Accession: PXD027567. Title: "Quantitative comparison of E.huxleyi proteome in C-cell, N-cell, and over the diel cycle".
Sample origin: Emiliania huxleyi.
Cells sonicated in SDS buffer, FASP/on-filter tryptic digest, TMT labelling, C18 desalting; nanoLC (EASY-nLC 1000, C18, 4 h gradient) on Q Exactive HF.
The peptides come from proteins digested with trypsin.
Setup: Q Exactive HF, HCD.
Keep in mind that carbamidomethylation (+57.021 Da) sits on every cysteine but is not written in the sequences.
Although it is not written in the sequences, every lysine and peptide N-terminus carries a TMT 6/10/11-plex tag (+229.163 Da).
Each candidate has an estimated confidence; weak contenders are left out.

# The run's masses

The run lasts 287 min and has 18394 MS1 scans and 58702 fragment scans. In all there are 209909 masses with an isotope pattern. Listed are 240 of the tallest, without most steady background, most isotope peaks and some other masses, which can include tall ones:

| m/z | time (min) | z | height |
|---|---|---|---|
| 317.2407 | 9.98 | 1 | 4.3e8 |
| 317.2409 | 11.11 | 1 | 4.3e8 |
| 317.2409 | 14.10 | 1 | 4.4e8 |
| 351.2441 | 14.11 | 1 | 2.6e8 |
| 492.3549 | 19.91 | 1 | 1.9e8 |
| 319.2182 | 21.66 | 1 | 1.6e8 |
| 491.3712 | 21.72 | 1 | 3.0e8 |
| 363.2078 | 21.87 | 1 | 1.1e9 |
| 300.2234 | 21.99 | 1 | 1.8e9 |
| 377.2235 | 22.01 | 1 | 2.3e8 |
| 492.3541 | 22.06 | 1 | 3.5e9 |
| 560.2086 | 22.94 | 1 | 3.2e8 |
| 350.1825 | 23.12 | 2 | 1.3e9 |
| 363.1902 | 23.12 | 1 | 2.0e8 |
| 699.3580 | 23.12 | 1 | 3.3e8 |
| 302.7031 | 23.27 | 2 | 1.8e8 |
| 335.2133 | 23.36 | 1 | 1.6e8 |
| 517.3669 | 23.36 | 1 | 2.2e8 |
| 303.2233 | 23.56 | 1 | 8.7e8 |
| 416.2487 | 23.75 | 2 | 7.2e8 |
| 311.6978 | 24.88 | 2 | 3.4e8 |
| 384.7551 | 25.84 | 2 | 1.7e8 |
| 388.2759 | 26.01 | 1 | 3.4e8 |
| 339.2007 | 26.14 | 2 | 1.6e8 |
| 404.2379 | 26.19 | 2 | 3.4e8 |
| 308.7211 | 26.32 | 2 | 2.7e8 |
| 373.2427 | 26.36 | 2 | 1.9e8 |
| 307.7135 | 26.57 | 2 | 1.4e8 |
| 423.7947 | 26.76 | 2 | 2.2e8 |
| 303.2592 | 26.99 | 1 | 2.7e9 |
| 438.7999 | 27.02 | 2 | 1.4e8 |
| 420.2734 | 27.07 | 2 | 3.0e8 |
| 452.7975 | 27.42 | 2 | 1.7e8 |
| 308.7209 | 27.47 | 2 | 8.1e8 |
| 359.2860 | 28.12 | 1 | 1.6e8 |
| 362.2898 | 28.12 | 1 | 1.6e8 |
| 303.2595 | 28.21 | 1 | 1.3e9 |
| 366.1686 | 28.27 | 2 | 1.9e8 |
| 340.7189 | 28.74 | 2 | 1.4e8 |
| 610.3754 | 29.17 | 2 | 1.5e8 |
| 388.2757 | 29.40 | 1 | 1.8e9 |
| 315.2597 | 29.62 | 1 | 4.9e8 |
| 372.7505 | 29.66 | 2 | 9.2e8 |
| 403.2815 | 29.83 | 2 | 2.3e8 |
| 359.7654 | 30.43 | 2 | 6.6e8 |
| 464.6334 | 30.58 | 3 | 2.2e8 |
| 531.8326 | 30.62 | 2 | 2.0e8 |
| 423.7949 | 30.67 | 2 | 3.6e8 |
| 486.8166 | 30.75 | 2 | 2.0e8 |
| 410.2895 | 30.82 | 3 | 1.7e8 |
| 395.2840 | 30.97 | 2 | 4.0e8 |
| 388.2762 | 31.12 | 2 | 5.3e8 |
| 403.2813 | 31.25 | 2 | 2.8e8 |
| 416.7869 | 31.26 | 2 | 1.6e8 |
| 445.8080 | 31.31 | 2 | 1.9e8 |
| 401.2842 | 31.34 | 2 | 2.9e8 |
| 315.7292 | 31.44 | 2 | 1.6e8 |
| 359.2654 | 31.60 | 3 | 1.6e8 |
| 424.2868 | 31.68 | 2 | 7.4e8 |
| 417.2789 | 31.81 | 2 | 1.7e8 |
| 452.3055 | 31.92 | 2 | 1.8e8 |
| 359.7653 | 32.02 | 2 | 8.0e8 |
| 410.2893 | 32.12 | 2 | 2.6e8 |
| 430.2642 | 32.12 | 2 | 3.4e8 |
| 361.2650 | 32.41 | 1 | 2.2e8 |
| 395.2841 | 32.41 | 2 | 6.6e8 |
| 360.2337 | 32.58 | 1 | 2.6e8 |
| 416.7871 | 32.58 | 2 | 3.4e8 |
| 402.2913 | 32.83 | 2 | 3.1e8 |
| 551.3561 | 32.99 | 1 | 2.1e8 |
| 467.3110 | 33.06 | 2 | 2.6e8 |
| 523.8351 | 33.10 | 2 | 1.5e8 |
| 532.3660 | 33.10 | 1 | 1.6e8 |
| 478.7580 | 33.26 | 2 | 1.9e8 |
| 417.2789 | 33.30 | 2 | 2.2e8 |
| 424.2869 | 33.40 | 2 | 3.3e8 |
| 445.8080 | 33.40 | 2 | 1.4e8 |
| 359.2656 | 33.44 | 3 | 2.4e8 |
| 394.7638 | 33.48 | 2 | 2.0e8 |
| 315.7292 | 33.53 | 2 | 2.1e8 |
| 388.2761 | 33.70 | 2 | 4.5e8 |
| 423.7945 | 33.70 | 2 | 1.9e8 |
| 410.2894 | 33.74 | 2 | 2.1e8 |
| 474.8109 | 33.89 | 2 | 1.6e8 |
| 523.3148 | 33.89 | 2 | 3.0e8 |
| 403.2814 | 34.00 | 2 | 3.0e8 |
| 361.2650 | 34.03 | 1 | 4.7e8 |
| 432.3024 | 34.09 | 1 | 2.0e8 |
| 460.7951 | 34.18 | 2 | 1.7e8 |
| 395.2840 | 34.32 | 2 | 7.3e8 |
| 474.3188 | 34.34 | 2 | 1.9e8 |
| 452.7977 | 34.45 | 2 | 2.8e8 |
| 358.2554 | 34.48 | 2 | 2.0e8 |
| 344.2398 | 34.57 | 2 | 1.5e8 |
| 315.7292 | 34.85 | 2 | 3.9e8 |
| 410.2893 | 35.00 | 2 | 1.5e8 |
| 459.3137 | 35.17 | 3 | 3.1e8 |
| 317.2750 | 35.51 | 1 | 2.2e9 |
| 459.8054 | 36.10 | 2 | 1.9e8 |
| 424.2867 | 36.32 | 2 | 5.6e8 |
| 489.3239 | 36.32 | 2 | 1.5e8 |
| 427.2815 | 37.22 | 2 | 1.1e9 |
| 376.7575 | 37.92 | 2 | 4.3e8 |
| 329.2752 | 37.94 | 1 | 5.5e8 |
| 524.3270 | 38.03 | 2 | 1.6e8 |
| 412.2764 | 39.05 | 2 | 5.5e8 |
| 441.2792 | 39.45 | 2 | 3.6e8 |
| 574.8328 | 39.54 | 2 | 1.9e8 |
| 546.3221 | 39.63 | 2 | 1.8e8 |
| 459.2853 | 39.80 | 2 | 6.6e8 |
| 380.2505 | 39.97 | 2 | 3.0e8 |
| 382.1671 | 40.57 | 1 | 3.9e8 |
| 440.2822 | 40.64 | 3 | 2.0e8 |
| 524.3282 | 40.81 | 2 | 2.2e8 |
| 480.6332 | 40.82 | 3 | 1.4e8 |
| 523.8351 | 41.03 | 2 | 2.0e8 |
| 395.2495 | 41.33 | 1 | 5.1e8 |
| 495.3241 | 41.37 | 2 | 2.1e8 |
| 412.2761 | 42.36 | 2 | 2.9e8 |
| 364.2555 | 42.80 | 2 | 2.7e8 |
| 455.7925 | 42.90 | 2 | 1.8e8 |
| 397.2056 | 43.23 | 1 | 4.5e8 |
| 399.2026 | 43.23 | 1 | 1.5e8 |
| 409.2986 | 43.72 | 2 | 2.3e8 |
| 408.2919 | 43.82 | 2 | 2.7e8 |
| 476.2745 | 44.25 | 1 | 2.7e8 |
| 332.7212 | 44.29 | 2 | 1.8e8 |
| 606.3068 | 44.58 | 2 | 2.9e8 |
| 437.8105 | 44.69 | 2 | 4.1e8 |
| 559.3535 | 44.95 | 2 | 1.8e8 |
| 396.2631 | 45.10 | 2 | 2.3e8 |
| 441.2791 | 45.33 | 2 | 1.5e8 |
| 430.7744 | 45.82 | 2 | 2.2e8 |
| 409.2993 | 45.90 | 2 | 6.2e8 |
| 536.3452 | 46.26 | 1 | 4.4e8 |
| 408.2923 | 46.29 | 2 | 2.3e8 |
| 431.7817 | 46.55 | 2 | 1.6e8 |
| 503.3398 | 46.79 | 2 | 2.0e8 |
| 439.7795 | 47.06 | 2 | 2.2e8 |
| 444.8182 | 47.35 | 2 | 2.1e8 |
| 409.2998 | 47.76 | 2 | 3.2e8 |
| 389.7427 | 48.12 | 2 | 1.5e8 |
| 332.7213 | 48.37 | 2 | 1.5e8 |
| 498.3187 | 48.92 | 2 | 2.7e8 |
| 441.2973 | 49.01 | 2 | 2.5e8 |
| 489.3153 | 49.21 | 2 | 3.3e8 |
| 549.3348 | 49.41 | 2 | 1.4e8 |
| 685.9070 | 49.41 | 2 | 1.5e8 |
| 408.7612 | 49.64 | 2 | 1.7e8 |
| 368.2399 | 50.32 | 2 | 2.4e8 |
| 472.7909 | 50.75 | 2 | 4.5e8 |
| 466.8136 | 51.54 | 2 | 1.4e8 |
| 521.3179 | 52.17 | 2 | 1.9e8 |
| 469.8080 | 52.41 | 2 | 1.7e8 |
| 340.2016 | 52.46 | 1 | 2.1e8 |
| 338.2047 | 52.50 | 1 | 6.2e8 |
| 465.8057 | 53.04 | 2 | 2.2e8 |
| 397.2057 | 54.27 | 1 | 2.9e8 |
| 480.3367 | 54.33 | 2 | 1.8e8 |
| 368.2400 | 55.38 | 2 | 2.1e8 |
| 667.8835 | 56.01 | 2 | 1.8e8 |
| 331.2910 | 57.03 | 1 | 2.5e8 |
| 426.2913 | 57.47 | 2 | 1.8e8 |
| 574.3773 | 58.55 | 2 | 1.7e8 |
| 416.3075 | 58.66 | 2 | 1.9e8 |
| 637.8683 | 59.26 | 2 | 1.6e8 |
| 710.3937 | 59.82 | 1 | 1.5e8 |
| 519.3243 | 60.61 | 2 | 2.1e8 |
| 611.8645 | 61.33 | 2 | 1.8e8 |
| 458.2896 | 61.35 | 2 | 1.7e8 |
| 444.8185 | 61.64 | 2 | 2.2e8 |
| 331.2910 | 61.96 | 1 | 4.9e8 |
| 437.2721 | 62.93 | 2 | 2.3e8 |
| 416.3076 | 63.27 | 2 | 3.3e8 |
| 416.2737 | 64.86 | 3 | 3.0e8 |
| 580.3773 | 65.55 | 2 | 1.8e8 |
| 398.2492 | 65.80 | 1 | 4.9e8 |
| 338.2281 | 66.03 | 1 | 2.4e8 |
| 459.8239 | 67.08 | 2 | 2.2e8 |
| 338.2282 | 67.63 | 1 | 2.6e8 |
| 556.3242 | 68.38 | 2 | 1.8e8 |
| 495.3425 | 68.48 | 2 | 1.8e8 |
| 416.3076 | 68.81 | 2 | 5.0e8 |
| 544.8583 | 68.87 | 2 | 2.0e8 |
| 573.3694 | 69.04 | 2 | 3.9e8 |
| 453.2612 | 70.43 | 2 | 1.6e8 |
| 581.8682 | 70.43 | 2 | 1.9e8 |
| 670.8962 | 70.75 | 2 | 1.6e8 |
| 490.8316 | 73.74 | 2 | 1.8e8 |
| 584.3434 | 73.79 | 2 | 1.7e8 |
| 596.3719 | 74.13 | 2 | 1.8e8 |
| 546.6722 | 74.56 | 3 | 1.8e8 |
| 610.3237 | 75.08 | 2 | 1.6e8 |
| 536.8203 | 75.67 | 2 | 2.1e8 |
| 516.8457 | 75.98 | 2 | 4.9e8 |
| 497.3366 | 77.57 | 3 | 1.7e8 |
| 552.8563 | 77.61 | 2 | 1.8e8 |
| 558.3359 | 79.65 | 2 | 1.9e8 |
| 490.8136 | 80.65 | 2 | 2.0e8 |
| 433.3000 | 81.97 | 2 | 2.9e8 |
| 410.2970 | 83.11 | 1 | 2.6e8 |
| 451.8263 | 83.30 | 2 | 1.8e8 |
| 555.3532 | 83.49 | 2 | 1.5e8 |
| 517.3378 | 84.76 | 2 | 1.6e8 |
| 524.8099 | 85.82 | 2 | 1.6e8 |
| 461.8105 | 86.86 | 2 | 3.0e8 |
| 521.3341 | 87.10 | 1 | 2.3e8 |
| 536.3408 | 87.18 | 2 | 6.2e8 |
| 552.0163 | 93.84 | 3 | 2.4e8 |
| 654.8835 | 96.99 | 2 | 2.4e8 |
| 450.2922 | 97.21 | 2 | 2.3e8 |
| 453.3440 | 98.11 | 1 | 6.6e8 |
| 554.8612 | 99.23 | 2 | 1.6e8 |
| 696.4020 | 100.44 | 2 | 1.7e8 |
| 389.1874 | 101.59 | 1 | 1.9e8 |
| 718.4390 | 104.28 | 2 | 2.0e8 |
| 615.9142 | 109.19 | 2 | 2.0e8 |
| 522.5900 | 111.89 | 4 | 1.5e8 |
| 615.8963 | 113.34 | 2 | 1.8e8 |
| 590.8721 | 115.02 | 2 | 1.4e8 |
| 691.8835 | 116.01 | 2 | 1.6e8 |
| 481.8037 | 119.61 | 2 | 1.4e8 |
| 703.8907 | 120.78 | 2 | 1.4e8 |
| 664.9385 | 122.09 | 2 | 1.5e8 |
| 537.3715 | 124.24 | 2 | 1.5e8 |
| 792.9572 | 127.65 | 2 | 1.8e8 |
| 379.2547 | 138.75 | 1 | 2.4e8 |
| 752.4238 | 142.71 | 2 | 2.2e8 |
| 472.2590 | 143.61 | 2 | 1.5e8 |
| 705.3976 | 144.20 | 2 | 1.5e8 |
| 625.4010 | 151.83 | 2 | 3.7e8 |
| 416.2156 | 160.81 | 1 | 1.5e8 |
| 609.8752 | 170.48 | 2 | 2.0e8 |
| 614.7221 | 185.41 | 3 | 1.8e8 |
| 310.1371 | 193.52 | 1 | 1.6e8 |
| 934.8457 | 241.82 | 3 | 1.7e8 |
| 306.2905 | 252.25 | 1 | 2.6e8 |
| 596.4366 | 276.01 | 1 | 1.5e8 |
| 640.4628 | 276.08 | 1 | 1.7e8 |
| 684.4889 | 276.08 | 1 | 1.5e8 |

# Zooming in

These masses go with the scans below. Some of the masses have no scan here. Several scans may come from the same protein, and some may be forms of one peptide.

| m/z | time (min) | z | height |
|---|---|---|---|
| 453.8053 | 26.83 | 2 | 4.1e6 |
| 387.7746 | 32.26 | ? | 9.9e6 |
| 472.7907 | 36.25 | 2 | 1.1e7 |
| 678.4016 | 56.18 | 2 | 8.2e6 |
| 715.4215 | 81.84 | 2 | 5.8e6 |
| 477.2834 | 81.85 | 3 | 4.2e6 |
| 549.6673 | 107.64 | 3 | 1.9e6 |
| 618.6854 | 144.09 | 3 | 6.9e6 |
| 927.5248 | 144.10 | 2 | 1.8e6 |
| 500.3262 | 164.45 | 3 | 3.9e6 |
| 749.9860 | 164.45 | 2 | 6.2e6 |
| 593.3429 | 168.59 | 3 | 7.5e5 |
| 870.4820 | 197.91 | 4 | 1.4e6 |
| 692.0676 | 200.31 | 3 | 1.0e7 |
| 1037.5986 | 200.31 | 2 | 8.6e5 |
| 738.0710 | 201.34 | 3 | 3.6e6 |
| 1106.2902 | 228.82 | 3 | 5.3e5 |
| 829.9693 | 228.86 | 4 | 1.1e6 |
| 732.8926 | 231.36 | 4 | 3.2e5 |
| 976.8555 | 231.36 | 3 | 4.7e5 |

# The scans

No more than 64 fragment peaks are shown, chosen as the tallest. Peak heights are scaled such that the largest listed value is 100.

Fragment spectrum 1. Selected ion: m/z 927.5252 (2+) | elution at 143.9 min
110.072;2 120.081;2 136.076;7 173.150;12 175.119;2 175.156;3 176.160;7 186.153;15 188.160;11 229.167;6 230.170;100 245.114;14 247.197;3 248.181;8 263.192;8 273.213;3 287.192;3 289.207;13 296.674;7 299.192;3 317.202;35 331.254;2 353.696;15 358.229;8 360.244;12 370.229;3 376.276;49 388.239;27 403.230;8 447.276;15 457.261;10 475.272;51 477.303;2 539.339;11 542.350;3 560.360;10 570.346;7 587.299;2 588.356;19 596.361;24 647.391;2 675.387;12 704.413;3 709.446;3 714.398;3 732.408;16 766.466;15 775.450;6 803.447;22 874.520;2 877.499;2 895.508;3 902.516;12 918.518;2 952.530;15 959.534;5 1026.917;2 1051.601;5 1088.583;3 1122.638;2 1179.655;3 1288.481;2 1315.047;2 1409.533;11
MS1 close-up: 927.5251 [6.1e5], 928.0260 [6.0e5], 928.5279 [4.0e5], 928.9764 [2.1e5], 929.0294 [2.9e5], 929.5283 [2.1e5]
Ions assigned:
  136.076 Imm-Y
  230.170 whole tag
  289.207 a1
  317.202 b1
  360.244 a2
  370.229 b2-H2O
  376.276 y1
  388.239 b2
  447.276 a3
  457.261 b3-H2O
  475.272 b3
  539.339 y2
  560.360 a4
  570.346 b4-H2O
  588.356 b4
  596.361 y3
  647.391 a5
  675.387 b5
  704.413 a6
  709.446 y4
  714.398 b6-H2O
  732.408 b6
  766.466 y5
  775.450 a7
  803.447 b7
  874.520 a8
  877.499 y6-H2O
  895.508 y6
  902.516 b8
  918.518 precursor-H2O 2+
  952.530 y7
  959.534 b9
  1051.601 y8
  1088.583 b10
  1122.638 y9
  1179.655 y10
Peptide: SASLSGAVGEGLGYK, 99%
Source protein: Uncharacterized protein (EHUX00137_LOCUS48566, R1DB74)

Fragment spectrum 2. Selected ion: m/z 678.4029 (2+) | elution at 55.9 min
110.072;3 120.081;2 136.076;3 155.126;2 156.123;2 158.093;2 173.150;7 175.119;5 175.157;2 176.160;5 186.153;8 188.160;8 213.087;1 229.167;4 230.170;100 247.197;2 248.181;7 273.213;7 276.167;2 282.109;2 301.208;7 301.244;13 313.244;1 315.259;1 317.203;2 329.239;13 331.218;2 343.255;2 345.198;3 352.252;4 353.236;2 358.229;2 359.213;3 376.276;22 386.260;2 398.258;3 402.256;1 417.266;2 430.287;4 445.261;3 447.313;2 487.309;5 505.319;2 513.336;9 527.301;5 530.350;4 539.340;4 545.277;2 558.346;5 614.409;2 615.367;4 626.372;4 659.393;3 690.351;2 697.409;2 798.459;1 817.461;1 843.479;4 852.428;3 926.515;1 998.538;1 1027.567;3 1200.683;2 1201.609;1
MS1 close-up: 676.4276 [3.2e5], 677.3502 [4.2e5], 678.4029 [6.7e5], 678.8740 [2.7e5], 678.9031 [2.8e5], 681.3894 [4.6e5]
Ions assigned:
  136.076 Imm-Y
  230.170 whole tag
  301.244 a1
  329.239 b1
  376.276 y1
  430.287 b2
  487.309 b3
  530.350 a4
  539.340 y2
  558.346 b4
  626.372 y3
  659.393 b5
  697.409 y4
  798.459 y5
  817.461 b7
  926.515 y7
  1027.567 y8
Peptide: VTGATASYK, 99%
Source protein: Uncharacterized protein (EHUX00137_LOCUS48566, R1DB74)

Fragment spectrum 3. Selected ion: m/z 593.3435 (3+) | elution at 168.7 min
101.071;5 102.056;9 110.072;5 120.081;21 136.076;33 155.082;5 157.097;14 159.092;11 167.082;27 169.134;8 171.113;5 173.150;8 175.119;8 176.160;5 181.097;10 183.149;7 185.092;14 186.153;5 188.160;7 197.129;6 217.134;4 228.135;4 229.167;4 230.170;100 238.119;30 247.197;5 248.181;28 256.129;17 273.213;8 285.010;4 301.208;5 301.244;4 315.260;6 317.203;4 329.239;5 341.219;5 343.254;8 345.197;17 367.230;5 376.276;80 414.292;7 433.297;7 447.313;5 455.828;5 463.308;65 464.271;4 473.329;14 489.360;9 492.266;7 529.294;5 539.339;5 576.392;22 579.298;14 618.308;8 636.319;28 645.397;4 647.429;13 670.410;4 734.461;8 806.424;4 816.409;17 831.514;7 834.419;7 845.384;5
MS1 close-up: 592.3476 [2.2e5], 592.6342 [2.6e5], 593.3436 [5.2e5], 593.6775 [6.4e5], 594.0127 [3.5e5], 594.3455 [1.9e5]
Ions assigned:
  120.081 Imm-F
  230.170 whole tag
  238.119 int. GPT-H2O
  256.129 int. GPT
  317.203 a1
  345.197 b1
  376.276 y1
  463.308 y2
  464.271 a2
  492.266 b2
  576.392 y3
  579.298 b3
  618.308 b4-H2O
  636.319 b4
  647.429 y4
  734.461 y5
  806.424 a6
  816.409 b6-H2O
  831.514 y6
  834.419 b6
Peptide: DFSGPTLPSALSK, 99%
Source protein: Uncharacterized protein (EHUX00137_LOCUS48566, R1DB74)

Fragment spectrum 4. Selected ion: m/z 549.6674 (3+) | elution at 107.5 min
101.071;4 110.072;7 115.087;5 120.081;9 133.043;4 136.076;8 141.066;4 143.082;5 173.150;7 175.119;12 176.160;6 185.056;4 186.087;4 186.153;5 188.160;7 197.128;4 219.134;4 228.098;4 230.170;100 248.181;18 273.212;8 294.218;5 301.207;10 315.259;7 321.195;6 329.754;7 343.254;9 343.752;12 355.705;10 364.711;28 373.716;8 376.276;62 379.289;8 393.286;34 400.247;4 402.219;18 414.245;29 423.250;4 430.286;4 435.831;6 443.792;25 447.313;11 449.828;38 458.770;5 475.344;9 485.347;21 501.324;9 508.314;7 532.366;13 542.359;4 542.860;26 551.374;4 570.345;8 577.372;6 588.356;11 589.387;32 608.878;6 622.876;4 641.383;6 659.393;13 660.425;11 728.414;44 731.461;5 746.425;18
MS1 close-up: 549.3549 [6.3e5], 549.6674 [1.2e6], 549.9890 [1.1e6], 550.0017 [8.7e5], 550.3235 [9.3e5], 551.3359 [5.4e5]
Ions assigned:
  186.087 int. AGG
  230.170 whole tag
  315.259 a1
  343.254 b1
  376.276 y1
  430.286 b2
  475.344 y2
  501.324 b3
  532.366 y3
  570.345 b4-H2O
  588.356 b4
  589.387 y4
  641.383 b5-H2O
  659.393 b5
  660.425 y5
  728.414 b6-H2O
  731.461 y6
  746.425 b6
Peptide: ISASASVAAAGGVK, 99%
Source protein: Uncharacterized protein (EHUX00137_LOCUS48566, R1DB74)

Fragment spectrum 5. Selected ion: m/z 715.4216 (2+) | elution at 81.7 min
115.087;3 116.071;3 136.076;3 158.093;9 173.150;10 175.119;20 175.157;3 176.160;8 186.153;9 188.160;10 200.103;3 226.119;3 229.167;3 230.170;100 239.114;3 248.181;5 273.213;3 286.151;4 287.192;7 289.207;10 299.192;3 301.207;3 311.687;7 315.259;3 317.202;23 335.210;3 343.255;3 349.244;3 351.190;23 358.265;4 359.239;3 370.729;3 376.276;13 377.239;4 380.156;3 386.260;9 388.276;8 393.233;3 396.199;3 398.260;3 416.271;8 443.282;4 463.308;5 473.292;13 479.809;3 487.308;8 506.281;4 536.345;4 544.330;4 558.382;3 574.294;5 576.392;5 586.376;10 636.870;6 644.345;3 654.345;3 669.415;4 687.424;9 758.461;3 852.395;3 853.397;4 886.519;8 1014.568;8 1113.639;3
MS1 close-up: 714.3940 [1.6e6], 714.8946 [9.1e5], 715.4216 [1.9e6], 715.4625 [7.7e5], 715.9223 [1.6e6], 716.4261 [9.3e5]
Ions assigned:
  158.093 y1-NH3
  175.119 y1
  230.170 whole tag
  286.151 y2-NH3
  289.207 a1
  317.202 b1
  388.276 a2
  398.260 b2-H2O
  416.271 b2
  473.292 b3
  558.382 a4
  586.376 b4
  669.415 b5-H2O
  687.424 b5
  758.461 b6
  886.519 b7
  1014.568 y9
  1113.639 y10
Peptide: SVGLTAQLQQR, 99%
Source protein: Uncharacterized protein (EHUX00137_LOCUS48566, R1DB74)

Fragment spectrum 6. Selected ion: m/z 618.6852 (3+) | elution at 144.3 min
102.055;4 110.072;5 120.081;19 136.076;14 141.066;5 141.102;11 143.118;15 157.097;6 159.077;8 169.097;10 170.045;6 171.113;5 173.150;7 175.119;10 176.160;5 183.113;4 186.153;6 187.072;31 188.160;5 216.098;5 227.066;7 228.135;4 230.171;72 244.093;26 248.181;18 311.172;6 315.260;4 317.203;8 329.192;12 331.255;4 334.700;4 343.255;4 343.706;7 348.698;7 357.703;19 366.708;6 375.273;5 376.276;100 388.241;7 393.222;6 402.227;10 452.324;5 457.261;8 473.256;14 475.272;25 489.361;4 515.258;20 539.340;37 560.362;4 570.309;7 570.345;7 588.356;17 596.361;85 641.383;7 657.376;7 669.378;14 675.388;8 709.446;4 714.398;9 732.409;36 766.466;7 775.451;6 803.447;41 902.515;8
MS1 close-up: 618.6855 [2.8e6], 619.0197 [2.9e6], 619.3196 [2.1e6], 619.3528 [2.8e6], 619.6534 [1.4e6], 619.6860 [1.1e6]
Same neutral mass as scan 1, at another charge and at about the same time. The peaks in common include scan 1's b6, b7, b8, y1, y2, y3, y4 and y5.
Ions assigned:
  102.055 Imm-E
  136.076 Imm-Y
  141.066 int. AS-H2O
  143.118 int. AV-CO
  157.097 int. VG
  159.077 int. AS
  171.113 int. AV
  187.072 int. GE
  216.098 int. SGA
  228.135 int. GAV
  230.171 whole tag
  244.093 int. GEG
  317.203 b1
  376.276 y1
  388.241 b2
  457.261 b3-H2O
  475.272 b3
  539.340 y2
  560.362 a4
  570.345 b4-H2O
  588.356 b4
  596.361 y3
  657.376 b5-H2O
  675.388 b5
  709.446 y4
  714.398 b6-H2O
  732.409 b6
  766.466 y5
  775.451 a7
  803.447 b7
  902.515 b8
Peptide: SASLSGAVGEGLGYK, 99%
Source protein: Uncharacterized protein (EHUX00137_LOCUS48566, R1DB74)
Likely co-fragmented peptide: GGEPVLPAFEDPNER (3+, m/z 619.32): y1 175.119, b3 473.256, y4 515.258, b4 570.309, b5 669.378

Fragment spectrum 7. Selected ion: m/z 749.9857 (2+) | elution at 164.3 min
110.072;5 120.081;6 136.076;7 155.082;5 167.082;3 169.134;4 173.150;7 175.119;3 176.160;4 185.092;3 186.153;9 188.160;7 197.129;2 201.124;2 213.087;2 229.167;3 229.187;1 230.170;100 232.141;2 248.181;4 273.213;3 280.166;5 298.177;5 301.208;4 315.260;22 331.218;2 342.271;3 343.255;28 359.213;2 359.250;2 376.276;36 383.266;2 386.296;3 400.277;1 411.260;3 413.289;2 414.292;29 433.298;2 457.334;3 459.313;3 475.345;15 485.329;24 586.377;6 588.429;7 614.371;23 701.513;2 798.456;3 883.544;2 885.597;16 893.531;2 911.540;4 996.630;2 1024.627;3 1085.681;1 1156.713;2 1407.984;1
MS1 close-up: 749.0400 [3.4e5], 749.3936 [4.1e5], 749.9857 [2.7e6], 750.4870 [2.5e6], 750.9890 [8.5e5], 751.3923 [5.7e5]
Ions assigned:
  167.082 int. PS-H2O
  185.092 int. PS
  201.124 int. SL
  230.170 whole tag
  280.166 int. PSL-H2O
  298.177 int. PSL
  315.260 a1
  343.255 b1
  359.250 y1-NH3
  376.276 y1
  386.296 a2
  411.260 int. PSLL
  414.292 b2
  457.334 a3
  475.345 y2
  485.329 b3
  586.377 a4
  588.429 y3
  614.371 b4
  701.513 y4
  798.456 b6
  883.544 a7
  885.597 y6
  893.531 b7-H2O
  911.540 b7
  996.630 y7-H2O
  1024.627 b8
  1085.681 y8
  1156.713 y9
Peptide: IAAEPSLLVK, 99%
Source protein: Uncharacterized protein (EHUX00137_LOCUS48566, R1DB74)

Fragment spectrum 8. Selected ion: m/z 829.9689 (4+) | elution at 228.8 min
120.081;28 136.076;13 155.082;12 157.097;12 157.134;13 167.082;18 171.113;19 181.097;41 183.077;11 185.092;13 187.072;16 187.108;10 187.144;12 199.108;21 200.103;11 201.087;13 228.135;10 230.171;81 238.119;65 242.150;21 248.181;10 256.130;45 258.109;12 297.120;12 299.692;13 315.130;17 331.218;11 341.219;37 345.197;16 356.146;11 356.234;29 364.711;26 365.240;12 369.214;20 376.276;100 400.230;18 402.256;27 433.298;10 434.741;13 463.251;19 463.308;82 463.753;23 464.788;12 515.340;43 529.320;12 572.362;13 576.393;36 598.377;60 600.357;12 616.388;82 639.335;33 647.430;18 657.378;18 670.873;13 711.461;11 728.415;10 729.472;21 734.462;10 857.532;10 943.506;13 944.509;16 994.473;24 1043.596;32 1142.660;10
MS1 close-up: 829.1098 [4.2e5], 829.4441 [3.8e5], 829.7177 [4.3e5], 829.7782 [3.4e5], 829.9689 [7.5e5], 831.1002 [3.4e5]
Ions assigned:
  120.081 Imm-F
  230.171 whole tag
  238.119 int. PTG-H2O
  256.130 int. PTG
  315.130 int. QAD
  331.218 b1
  369.214 int. PTGI
  376.276 y1
  402.256 b2
  463.308 y2
  515.340 b3
  576.393 y3
  598.377 b4-H2O
  616.388 b4
  647.430 y4
  711.461 b5-H2O
  729.472 b5
  734.462 y5
  857.532 b6
  1043.596 b8
  1142.660 b9
Peptide: TALTLQADVPTGIVSADFSGPTLPSALSK picked at isotope +1, 99%
Source protein: Uncharacterized protein (EHUX00137_LOCUS48566, R1DB74)

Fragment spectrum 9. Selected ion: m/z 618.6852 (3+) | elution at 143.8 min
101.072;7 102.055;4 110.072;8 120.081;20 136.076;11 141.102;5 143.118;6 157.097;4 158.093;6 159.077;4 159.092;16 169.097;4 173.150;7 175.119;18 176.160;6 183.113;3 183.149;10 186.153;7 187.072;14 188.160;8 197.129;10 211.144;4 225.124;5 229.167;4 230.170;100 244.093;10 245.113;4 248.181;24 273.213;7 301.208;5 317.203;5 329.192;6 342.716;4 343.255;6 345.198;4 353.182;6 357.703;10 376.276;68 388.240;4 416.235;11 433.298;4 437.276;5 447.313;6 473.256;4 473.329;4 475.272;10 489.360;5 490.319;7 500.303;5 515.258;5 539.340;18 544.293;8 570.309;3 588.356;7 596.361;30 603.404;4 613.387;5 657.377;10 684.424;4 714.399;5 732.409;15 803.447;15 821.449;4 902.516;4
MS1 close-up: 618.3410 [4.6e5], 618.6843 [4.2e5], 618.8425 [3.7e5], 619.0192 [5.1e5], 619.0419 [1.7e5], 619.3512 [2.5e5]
The same precursor as scan 6. Recurring here: that scan's b3, b4, b6, b7, b8, y1, y2 and y3.
Ions assigned:
  102.055 Imm-E
  136.076 Imm-Y
  230.170 whole tag
  244.093 int. GEG
  317.203 b1
  376.276 y1
  388.240 b2
  475.272 b3
  539.340 y2
  588.356 b4
  596.361 y3
  657.377 b5-H2O
  714.399 b6-H2O
  732.409 b6
  803.447 b7
  902.516 b8
Peptide: SASLSGAVGEGLGYK, 99%
Source protein: Uncharacterized protein (EHUX00137_LOCUS48566, R1DB74)

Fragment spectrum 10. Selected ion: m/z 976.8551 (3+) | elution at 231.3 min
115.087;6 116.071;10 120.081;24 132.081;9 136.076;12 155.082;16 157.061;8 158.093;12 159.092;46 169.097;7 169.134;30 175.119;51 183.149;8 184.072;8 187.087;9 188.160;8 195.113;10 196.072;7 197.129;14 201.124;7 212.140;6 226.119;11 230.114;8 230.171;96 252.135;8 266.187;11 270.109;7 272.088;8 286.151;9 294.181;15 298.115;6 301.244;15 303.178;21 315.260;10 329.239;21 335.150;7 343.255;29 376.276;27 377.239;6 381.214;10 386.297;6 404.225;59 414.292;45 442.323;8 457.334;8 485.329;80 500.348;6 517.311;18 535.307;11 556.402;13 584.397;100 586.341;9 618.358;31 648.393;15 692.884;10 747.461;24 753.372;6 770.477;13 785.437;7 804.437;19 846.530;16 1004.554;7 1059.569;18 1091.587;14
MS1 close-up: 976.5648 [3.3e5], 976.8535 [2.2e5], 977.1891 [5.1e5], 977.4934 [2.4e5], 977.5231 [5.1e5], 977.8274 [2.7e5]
Ions assigned:
  155.082 int. GP
  158.093 y1-NH3
  159.092 Imm-W
  169.134 int. PV-CO
  175.119 y1
  195.113 int. PP
  197.129 int. PV
  201.124 int. SL
  230.114 int. TQ
  230.171 whole tag
  252.135 int. GPP
  286.151 y2-NH3
  294.181 int. PPV
  303.178 y2
  315.260 a1
  343.255 b1
  381.214 int. PPVS
  386.297 a2
  404.225 y3
  414.292 b2
  457.334 a3
  485.329 b3
  517.311 y4
  556.402 a4
  584.397 b4
  618.358 y5
  692.884 y12 2+
  770.477 b5
  804.437 y6
  1004.554 y8
  1059.569 b8
  1091.587 y9
Peptide: LAAVWSSDIGSGGGGPPVSSLWTLTQR, 99%
Source protein: Uncharacterized protein (EHUX00137_LOCUS48566, R1DB74)

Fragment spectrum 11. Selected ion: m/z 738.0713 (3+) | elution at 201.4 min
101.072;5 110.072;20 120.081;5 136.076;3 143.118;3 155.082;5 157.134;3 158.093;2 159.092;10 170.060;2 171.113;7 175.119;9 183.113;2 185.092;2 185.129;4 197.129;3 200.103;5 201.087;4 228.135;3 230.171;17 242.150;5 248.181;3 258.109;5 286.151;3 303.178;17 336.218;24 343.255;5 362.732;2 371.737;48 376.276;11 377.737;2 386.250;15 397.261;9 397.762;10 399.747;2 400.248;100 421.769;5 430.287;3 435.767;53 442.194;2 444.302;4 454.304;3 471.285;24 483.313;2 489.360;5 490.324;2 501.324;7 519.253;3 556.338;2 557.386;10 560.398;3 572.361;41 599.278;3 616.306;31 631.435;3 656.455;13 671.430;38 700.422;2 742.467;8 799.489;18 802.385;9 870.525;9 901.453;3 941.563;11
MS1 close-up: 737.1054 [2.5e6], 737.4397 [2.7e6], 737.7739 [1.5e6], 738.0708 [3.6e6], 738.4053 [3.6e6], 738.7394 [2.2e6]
Ions assigned:
  101.072 Imm-Q
  158.093 y1-NH3
  159.092 Imm-W
  175.119 y1
  200.103 int. AGA
  228.135 int. VAG
  230.171 whole tag
  242.150 int. AAV
  258.109 int. GAE
  286.151 y2-NH3
  303.178 y2
  343.255 b1
  430.287 b2
  442.194 int. PSEQ
  483.313 b3-H2O
  501.324 b3
  519.253 y4
  572.361 b4
  599.278 y5-NH3
  616.306 y5
  671.430 b5
  742.467 b6
  799.489 b7
  802.385 y6
  870.525 b8
  901.453 y7
  941.563 b9
Peptide: LSAAVAGAALGAEVWPSEQR, 99%
Source protein: Uncharacterized protein (EHUX00137_LOCUS48566, R1DB74)

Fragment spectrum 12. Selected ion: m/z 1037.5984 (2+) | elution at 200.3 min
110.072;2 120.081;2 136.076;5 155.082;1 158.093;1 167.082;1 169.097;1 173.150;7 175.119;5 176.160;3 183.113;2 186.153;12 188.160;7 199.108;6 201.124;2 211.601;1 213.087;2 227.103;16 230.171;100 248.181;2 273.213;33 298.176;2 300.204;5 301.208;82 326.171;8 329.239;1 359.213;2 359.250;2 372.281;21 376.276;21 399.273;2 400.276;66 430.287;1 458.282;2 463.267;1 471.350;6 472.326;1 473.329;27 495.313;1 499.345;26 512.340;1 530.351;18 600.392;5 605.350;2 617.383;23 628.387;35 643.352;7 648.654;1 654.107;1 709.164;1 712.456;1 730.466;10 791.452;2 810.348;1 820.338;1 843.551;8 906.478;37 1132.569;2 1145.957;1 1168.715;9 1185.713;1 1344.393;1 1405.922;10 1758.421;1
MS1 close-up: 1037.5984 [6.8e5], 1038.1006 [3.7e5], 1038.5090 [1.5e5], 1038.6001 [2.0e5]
Ions assigned:
  136.076 Imm-Y
  155.082 int. GP
  183.113 int. LS-H2O
  199.108 int. PE-CO
  201.124 int. LS
  213.087 int. DP
  227.103 int. PE
  230.171 whole tag
  273.213 a1
  301.208 b1
  326.171 int. PEV
  359.250 y1-NH3
  372.281 a2
  376.276 y1
  400.276 b2
  471.350 a3
  473.329 y2
  499.345 b3
  512.340 y3-H2O
  530.351 y3
  600.392 a4
  617.383 y4
  628.387 b4
  712.456 y5-H2O
  730.466 y5
  791.452 b5
  843.551 y6
  906.478 b6
  1132.569 b8
  1168.715 y9
Peptide: AVVEYDPEVLLSGPK, 99%
Source protein: Uncharacterized protein (EHUX00137_LOCUS48566, R1DB74)

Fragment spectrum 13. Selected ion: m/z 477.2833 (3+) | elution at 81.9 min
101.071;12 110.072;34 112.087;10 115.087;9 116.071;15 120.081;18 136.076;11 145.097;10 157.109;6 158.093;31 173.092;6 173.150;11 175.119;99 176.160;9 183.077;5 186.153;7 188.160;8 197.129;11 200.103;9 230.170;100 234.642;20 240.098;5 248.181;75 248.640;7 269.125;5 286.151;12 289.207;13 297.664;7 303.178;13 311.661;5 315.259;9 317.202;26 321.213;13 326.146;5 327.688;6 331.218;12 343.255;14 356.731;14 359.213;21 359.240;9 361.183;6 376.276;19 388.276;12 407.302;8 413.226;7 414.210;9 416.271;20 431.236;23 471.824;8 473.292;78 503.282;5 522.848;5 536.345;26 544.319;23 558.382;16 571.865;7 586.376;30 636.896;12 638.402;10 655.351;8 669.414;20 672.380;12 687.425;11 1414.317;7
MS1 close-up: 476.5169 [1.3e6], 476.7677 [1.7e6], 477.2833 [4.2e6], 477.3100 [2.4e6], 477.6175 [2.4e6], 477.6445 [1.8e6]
Same neutral mass as scan 5, at another charge and at about the same time. The peaks in common include that scan's b1, b2, b3, b4, b5 and y1.
Ions assigned:
  101.071 Imm-Q
  112.087 Imm-R-NH3
  145.097 int. TA-CO
  157.109 y1-H2O
  158.093 y1-NH3
  173.092 int. TA
  175.119 y1
  200.103 int. AQ
  230.170 whole tag
  286.151 y2-NH3
  289.207 a1
  303.178 y2
  317.202 b1
  388.276 a2
  413.226 y3-H2O
  414.210 y3-NH3
  416.271 b2
  431.236 y3
  473.292 b3
  544.319 y4
  558.382 a4
  586.376 b4
  655.351 y5-NH3
  669.414 b5-H2O
  672.380 y5
  687.425 b5
Peptide: SVGLTAQLQQR, 99%
Source protein: Uncharacterized protein (EHUX00137_LOCUS48566, R1DB74)

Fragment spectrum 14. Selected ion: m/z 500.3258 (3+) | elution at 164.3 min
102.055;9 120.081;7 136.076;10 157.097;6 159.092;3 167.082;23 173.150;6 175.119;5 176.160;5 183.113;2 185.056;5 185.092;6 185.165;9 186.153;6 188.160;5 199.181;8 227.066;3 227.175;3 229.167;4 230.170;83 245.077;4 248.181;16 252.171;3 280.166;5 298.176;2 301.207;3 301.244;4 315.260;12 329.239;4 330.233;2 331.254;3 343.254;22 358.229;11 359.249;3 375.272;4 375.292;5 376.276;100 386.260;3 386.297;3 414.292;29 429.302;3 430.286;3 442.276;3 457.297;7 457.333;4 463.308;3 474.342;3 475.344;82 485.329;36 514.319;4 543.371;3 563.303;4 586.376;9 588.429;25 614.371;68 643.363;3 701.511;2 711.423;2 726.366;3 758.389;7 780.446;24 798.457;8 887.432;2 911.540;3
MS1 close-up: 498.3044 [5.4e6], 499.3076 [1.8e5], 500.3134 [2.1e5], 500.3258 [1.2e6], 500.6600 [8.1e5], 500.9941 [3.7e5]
The same neutral mass as scan 7, in a different charge state and at about the same time. Shared peaks include scan 7's b3, b4, b6, b7, y1, y2, y3 and y4.
Ions assigned:
  102.055 Imm-E
  157.097 int. PS-CO
  167.082 int. PS-H2O
  185.092 int. PS
  199.181 int. LL-CO
  227.175 int. LL
  230.170 whole tag
  280.166 int. PSL-H2O
  298.176 int. PSL
  315.260 a1
  343.254 b1
  359.249 y1-NH3
  376.276 y1
  386.260 y5-NH3 2+
  386.297 a2
  414.292 b2
  457.333 a3
  475.344 y2
  485.329 b3
  586.376 a4
  588.429 y3
  614.371 b4
  701.511 y4
  711.423 b5
  780.446 b6-H2O
  798.457 b6
  911.540 b7
Peptide: IAAEPSLLVK, 99%
Source protein: Uncharacterized protein (EHUX00137_LOCUS48566, R1DB74)

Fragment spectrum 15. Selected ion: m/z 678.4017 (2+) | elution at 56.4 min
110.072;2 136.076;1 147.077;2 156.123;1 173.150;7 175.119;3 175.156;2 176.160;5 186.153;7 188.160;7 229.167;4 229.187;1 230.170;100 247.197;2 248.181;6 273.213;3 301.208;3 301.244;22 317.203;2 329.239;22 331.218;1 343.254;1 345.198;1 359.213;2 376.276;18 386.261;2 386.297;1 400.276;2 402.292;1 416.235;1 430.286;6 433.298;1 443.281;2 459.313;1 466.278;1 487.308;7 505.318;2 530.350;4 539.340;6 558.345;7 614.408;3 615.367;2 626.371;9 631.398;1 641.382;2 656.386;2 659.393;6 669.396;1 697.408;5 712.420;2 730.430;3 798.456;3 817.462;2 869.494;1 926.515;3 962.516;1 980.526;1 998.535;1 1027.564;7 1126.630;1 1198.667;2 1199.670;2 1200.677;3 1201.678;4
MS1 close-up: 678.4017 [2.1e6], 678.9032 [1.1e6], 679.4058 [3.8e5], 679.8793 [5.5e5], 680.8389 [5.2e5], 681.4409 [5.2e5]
The same precursor as scan 2. The peaks in common include that scan's b7, y1, y2, y3, y4, y5, y7 and y8.
Ions assigned:
  136.076 Imm-Y
  230.170 whole tag
  301.244 a1
  329.239 b1
  376.276 y1
  402.292 a2
  430.286 b2
  459.313 a3
  487.308 b3
  530.350 a4
  539.340 y2
  558.345 b4
  626.371 y3
  631.398 a5
  641.382 b5-H2O
  659.393 b5
  669.396 precursor-H2O 2+
  697.408 y4
  712.420 b6-H2O
  730.430 b6
  798.456 y5
  817.462 b7
  869.494 y6
  926.515 y7
  962.516 b8-H2O
  980.526 b8
  1027.564 y8
Peptide: VTGATASYK, 99%
Source protein: Uncharacterized protein (EHUX00137_LOCUS48566, R1DB74)

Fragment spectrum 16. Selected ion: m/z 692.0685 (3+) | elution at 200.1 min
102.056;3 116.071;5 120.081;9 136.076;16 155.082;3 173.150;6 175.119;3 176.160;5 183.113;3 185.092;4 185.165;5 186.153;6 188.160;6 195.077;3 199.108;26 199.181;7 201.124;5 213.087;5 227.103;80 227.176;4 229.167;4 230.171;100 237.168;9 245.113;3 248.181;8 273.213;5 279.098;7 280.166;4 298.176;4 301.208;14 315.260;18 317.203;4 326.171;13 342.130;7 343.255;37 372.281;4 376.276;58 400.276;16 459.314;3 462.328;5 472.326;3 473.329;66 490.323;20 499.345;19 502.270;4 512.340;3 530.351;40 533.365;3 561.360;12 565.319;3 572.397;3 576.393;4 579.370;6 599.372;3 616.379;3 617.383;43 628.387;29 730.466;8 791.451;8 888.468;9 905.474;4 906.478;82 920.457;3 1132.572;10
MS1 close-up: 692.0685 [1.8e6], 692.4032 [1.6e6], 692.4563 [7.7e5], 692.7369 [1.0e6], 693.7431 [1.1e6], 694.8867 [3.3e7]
The same neutral mass as scan 12, in a different charge state and at about the same time. Shared peaks include scan 12's b5, b6, b8, y1, y2, y3, y4 and y5.
Ions assigned:
  102.056 Imm-E
  136.076 Imm-Y
  155.082 int. GP
  183.113 int. LS-H2O
  185.092 int. DP-CO
  199.108 int. PE-CO
  199.181 int. LL-CO
  201.124 int. LS
  213.087 int. DP
  227.103 int. PE
  227.176 int. LL
  230.171 whole tag
  237.168 y2 2+
  273.213 a1
  279.098 int. YD
  301.208 b1
  326.171 int. PEV
  342.130 int. DPE
  372.281 a2
  376.276 y1
  400.276 b2
  473.329 y2
  499.345 b3
  512.340 y3-H2O
  530.351 y3
  599.372 y4-H2O
  617.383 y4
  628.387 b4
  730.466 y5
  791.451 b5
  888.468 b6-H2O
  906.478 b6
  1132.572 b8
Peptide: AVVEYDPEVLLSGPK, 99%
Source protein: Uncharacterized protein (EHUX00137_LOCUS48566, R1DB74)

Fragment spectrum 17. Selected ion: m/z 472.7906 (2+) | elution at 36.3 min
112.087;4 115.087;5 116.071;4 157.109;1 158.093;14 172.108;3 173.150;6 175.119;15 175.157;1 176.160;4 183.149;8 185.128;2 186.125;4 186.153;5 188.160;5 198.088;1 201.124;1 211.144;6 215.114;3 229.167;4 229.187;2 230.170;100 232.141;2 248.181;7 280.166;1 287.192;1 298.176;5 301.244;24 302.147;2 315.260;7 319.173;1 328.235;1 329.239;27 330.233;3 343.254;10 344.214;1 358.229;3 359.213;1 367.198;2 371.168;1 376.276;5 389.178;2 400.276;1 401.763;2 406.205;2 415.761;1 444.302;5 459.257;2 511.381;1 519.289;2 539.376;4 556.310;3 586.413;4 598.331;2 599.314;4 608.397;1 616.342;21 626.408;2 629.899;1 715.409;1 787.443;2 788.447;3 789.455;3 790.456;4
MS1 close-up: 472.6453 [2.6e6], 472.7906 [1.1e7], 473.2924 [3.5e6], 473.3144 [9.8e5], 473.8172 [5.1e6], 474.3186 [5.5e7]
Ions assigned:
  112.087 Imm-R-NH3
  157.109 y1-H2O
  158.093 y1-NH3
  175.119 y1
  215.114 y2-NH3
  230.170 whole tag
  232.141 y2
  280.166 int. PLS-H2O
  298.176 int. PLS
  301.244 a1
  302.147 y3-NH3
  319.173 y3
  329.239 b1
  389.178 y4-NH3
  406.205 y4
  511.381 a3
  519.289 y5
  539.376 b3
  598.331 y6-H2O
  599.314 y6-NH3
  608.397 b4-H2O
  616.342 y6
  626.408 b4
Peptide: VPLSSGR, 95%
Source protein: Uncharacterized protein (EHUX00137_LOCUS48566, R1DB74)

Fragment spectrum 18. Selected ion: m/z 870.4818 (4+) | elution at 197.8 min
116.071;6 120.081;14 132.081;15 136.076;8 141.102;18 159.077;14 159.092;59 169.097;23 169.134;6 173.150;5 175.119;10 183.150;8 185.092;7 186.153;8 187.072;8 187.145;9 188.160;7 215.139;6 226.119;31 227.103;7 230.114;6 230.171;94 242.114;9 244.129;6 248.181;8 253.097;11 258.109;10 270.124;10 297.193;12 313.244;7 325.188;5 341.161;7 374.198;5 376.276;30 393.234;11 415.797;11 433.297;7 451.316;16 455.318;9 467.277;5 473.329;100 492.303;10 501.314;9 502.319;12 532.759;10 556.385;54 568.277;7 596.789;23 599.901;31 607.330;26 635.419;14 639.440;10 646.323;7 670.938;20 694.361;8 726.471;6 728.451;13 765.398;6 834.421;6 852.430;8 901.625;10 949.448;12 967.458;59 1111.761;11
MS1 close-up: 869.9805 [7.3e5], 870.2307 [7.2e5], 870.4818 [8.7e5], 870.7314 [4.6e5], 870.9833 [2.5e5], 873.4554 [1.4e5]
Ions assigned:
  136.076 Imm-Y
  141.102 int. PA-CO
  159.077 int. SA
  159.092 Imm-W
  169.097 int. PA
  185.092 int. SP
  187.072 int. DA
  187.145 int. TI-CO
  215.139 int. TI
  226.119 int. PAG
  230.114 int. ASA
  230.171 whole tag
  258.109 int. DAA
  325.188 int. PAGV
  376.276 y1
  393.234 b1
  415.797 y3 2+
  451.316 y4 2+
  455.318 y2-H2O
  473.329 y2
  492.303 b2
  556.385 y6 2+
  599.901 y7 2+
  607.330 b3
  635.419 y8 2+
  639.440 int. PLAK
  670.938 y9 2+
  694.361 b4
  728.451 y10 2+
  765.398 b5
  834.421 b6-H2O
  852.430 b6
  901.625 y4
  949.448 b7-H2O
  967.458 b7
  1111.761 y6
Peptide: YVDSASDPAGVWTASATIDAASPLAKPK picked at isotope +2, 99%
Source protein: Uncharacterized protein (EHUX00137_LOCUS48566, R1DB74)

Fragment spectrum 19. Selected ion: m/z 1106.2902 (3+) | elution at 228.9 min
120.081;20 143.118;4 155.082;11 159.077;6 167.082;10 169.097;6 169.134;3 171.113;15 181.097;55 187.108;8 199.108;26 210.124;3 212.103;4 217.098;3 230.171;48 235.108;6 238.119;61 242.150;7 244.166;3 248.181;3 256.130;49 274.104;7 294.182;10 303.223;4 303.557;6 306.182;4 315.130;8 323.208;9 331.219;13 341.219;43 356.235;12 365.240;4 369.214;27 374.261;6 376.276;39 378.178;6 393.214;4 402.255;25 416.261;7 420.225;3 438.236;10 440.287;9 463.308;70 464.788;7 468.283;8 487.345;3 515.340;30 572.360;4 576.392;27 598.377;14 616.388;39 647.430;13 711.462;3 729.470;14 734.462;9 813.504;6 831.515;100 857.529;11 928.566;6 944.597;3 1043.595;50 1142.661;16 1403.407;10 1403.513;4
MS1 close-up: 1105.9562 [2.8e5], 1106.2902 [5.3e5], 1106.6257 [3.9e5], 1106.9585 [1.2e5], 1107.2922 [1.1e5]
Ions assigned:
  120.081 Imm-F
  143.118 int. GI-CO
  155.082 int. GP
  159.077 int. TG
  169.097 int. VS-H2O
  171.113 int. GI
  181.097 int. PT-H2O
  187.108 int. VS
  199.108 int. PT
  217.098 int. FS-H2O
  230.171 whole tag
  235.108 int. FS
  238.119 int. PTG-H2O
  242.150 int. LQ
  256.130 int. PTG
  274.104 int. SAD
  303.223 a1
  315.130 int. QAD
  331.219 b1
  369.214 int. PTGI
  374.261 a2
  376.276 y1
  402.255 b2
  416.261 y6 2+
  463.308 y2
  468.283 int. PTGIV
  487.345 a3
  515.340 b3
  576.392 y3
  598.377 b4-H2O
  616.388 b4
  647.430 y4
  711.462 b5-H2O
  729.470 b5
  734.462 y5
  813.504 y6-H2O
  831.515 y6
  857.529 b6
  928.566 b7
  944.597 y7
  1043.595 b8
  1142.661 b9
Peptide: TALTLQADVPTGIVSADFSGPTLPSALSK picked at isotope +1, 99%
Source protein: Uncharacterized protein (EHUX00137_LOCUS48566, R1DB74)

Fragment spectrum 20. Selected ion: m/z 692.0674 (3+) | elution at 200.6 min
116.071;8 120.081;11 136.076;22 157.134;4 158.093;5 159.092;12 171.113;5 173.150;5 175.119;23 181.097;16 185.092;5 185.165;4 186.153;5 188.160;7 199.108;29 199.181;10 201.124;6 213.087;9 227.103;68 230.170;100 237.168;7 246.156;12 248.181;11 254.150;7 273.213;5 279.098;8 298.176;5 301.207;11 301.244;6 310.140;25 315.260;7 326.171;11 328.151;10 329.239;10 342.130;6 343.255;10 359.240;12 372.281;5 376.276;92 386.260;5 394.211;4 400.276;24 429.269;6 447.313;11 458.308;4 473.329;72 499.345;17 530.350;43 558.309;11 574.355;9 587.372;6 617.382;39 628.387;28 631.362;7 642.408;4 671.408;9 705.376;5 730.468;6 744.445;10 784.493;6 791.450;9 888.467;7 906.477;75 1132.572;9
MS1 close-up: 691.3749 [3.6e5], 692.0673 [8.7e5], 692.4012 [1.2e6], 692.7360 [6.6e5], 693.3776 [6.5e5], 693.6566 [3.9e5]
Same neutral mass as scan 12, in a different charge state and at about the same time. Shared peaks include that scan's b5, b6, b8, y1, y2, y3, y4 and y5.
Ions assigned:
  136.076 Imm-Y
  185.092 int. DP-CO
  199.108 int. PE-CO
  201.124 int. LS
  213.087 int. DP
  227.103 int. PE
  230.170 whole tag
  237.168 y2 2+
  273.213 a1
  279.098 int. YD
  301.207 b1
  326.171 int. PEV
  342.130 int. DPE
  372.281 a2
  376.276 y1
  400.276 b2
  473.329 y2
  499.345 b3
  530.350 y3
  617.382 y4
  628.387 b4
  730.468 y5
  791.450 b5
  888.467 b6-H2O
  906.477 b6
  1132.572 b8
Peptide: AVVEYDPEVLLSGPK, 99%
Source protein: Uncharacterized protein (EHUX00137_LOCUS48566, R1DB74)

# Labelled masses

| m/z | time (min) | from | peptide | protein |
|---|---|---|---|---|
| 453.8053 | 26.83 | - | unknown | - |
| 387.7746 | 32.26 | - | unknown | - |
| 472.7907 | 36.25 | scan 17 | VPLSSGR | Uncharacterized protein (R1DB74) |
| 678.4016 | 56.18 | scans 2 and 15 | VTGATASYK | Uncharacterized protein (R1DB74) |
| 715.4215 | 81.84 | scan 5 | SVGLTAQLQQR | Uncharacterized protein (R1DB74) |
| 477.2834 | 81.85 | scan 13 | SVGLTAQLQQR | Uncharacterized protein (R1DB74) |
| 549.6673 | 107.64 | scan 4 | ISASASVAAAGGVK | Uncharacterized protein (R1DB74) |
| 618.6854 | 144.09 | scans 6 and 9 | SASLSGAVGEGLGYK | Uncharacterized protein (R1DB74) |
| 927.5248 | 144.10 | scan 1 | SASLSGAVGEGLGYK | Uncharacterized protein (R1DB74) |
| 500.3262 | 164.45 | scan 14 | IAAEPSLLVK | Uncharacterized protein (R1DB74) |
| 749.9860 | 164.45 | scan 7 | IAAEPSLLVK | Uncharacterized protein (R1DB74) |
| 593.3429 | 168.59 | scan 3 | DFSGPTLPSALSK | Uncharacterized protein (R1DB74) |
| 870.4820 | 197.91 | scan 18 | YVDSASDPAGVWTASATIDAASPLAKPK picked at isotope +2 | Uncharacterized protein (R1DB74) |
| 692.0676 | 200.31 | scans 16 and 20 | AVVEYDPEVLLSGPK | Uncharacterized protein (R1DB74) |
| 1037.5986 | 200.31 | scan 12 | AVVEYDPEVLLSGPK | Uncharacterized protein (R1DB74) |
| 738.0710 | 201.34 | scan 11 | LSAAVAGAALGAEVWPSEQR | Uncharacterized protein (R1DB74) |
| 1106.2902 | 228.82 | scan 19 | TALTLQADVPTGIVSADFSGPTLPSALSK picked at isotope +1 | Uncharacterized protein (R1DB74) |
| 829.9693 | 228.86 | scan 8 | TALTLQADVPTGIVSADFSGPTLPSALSK picked at isotope +1 | Uncharacterized protein (R1DB74) |
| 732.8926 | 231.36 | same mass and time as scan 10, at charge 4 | LAAVWSSDIGSGGGGPPVSSLWTLTQR | Uncharacterized protein (R1DB74) |
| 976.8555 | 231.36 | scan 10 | LAAVWSSDIGSGGGGPPVSSLWTLTQR | Uncharacterized protein (R1DB74) |

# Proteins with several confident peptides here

- Scans 1, 2, 3, 4, 5, 6, 7, 8, 9, 10, 11, 12, 13, 14, 15, 16, 17, 18, 19 and 20: 12 peptides of Uncharacterized protein (EHUX00137_LOCUS48566, R1DB74). These scans cover residues 20-46, 56-85, 95-147, 155-201 and 207-234 of its 243 residues.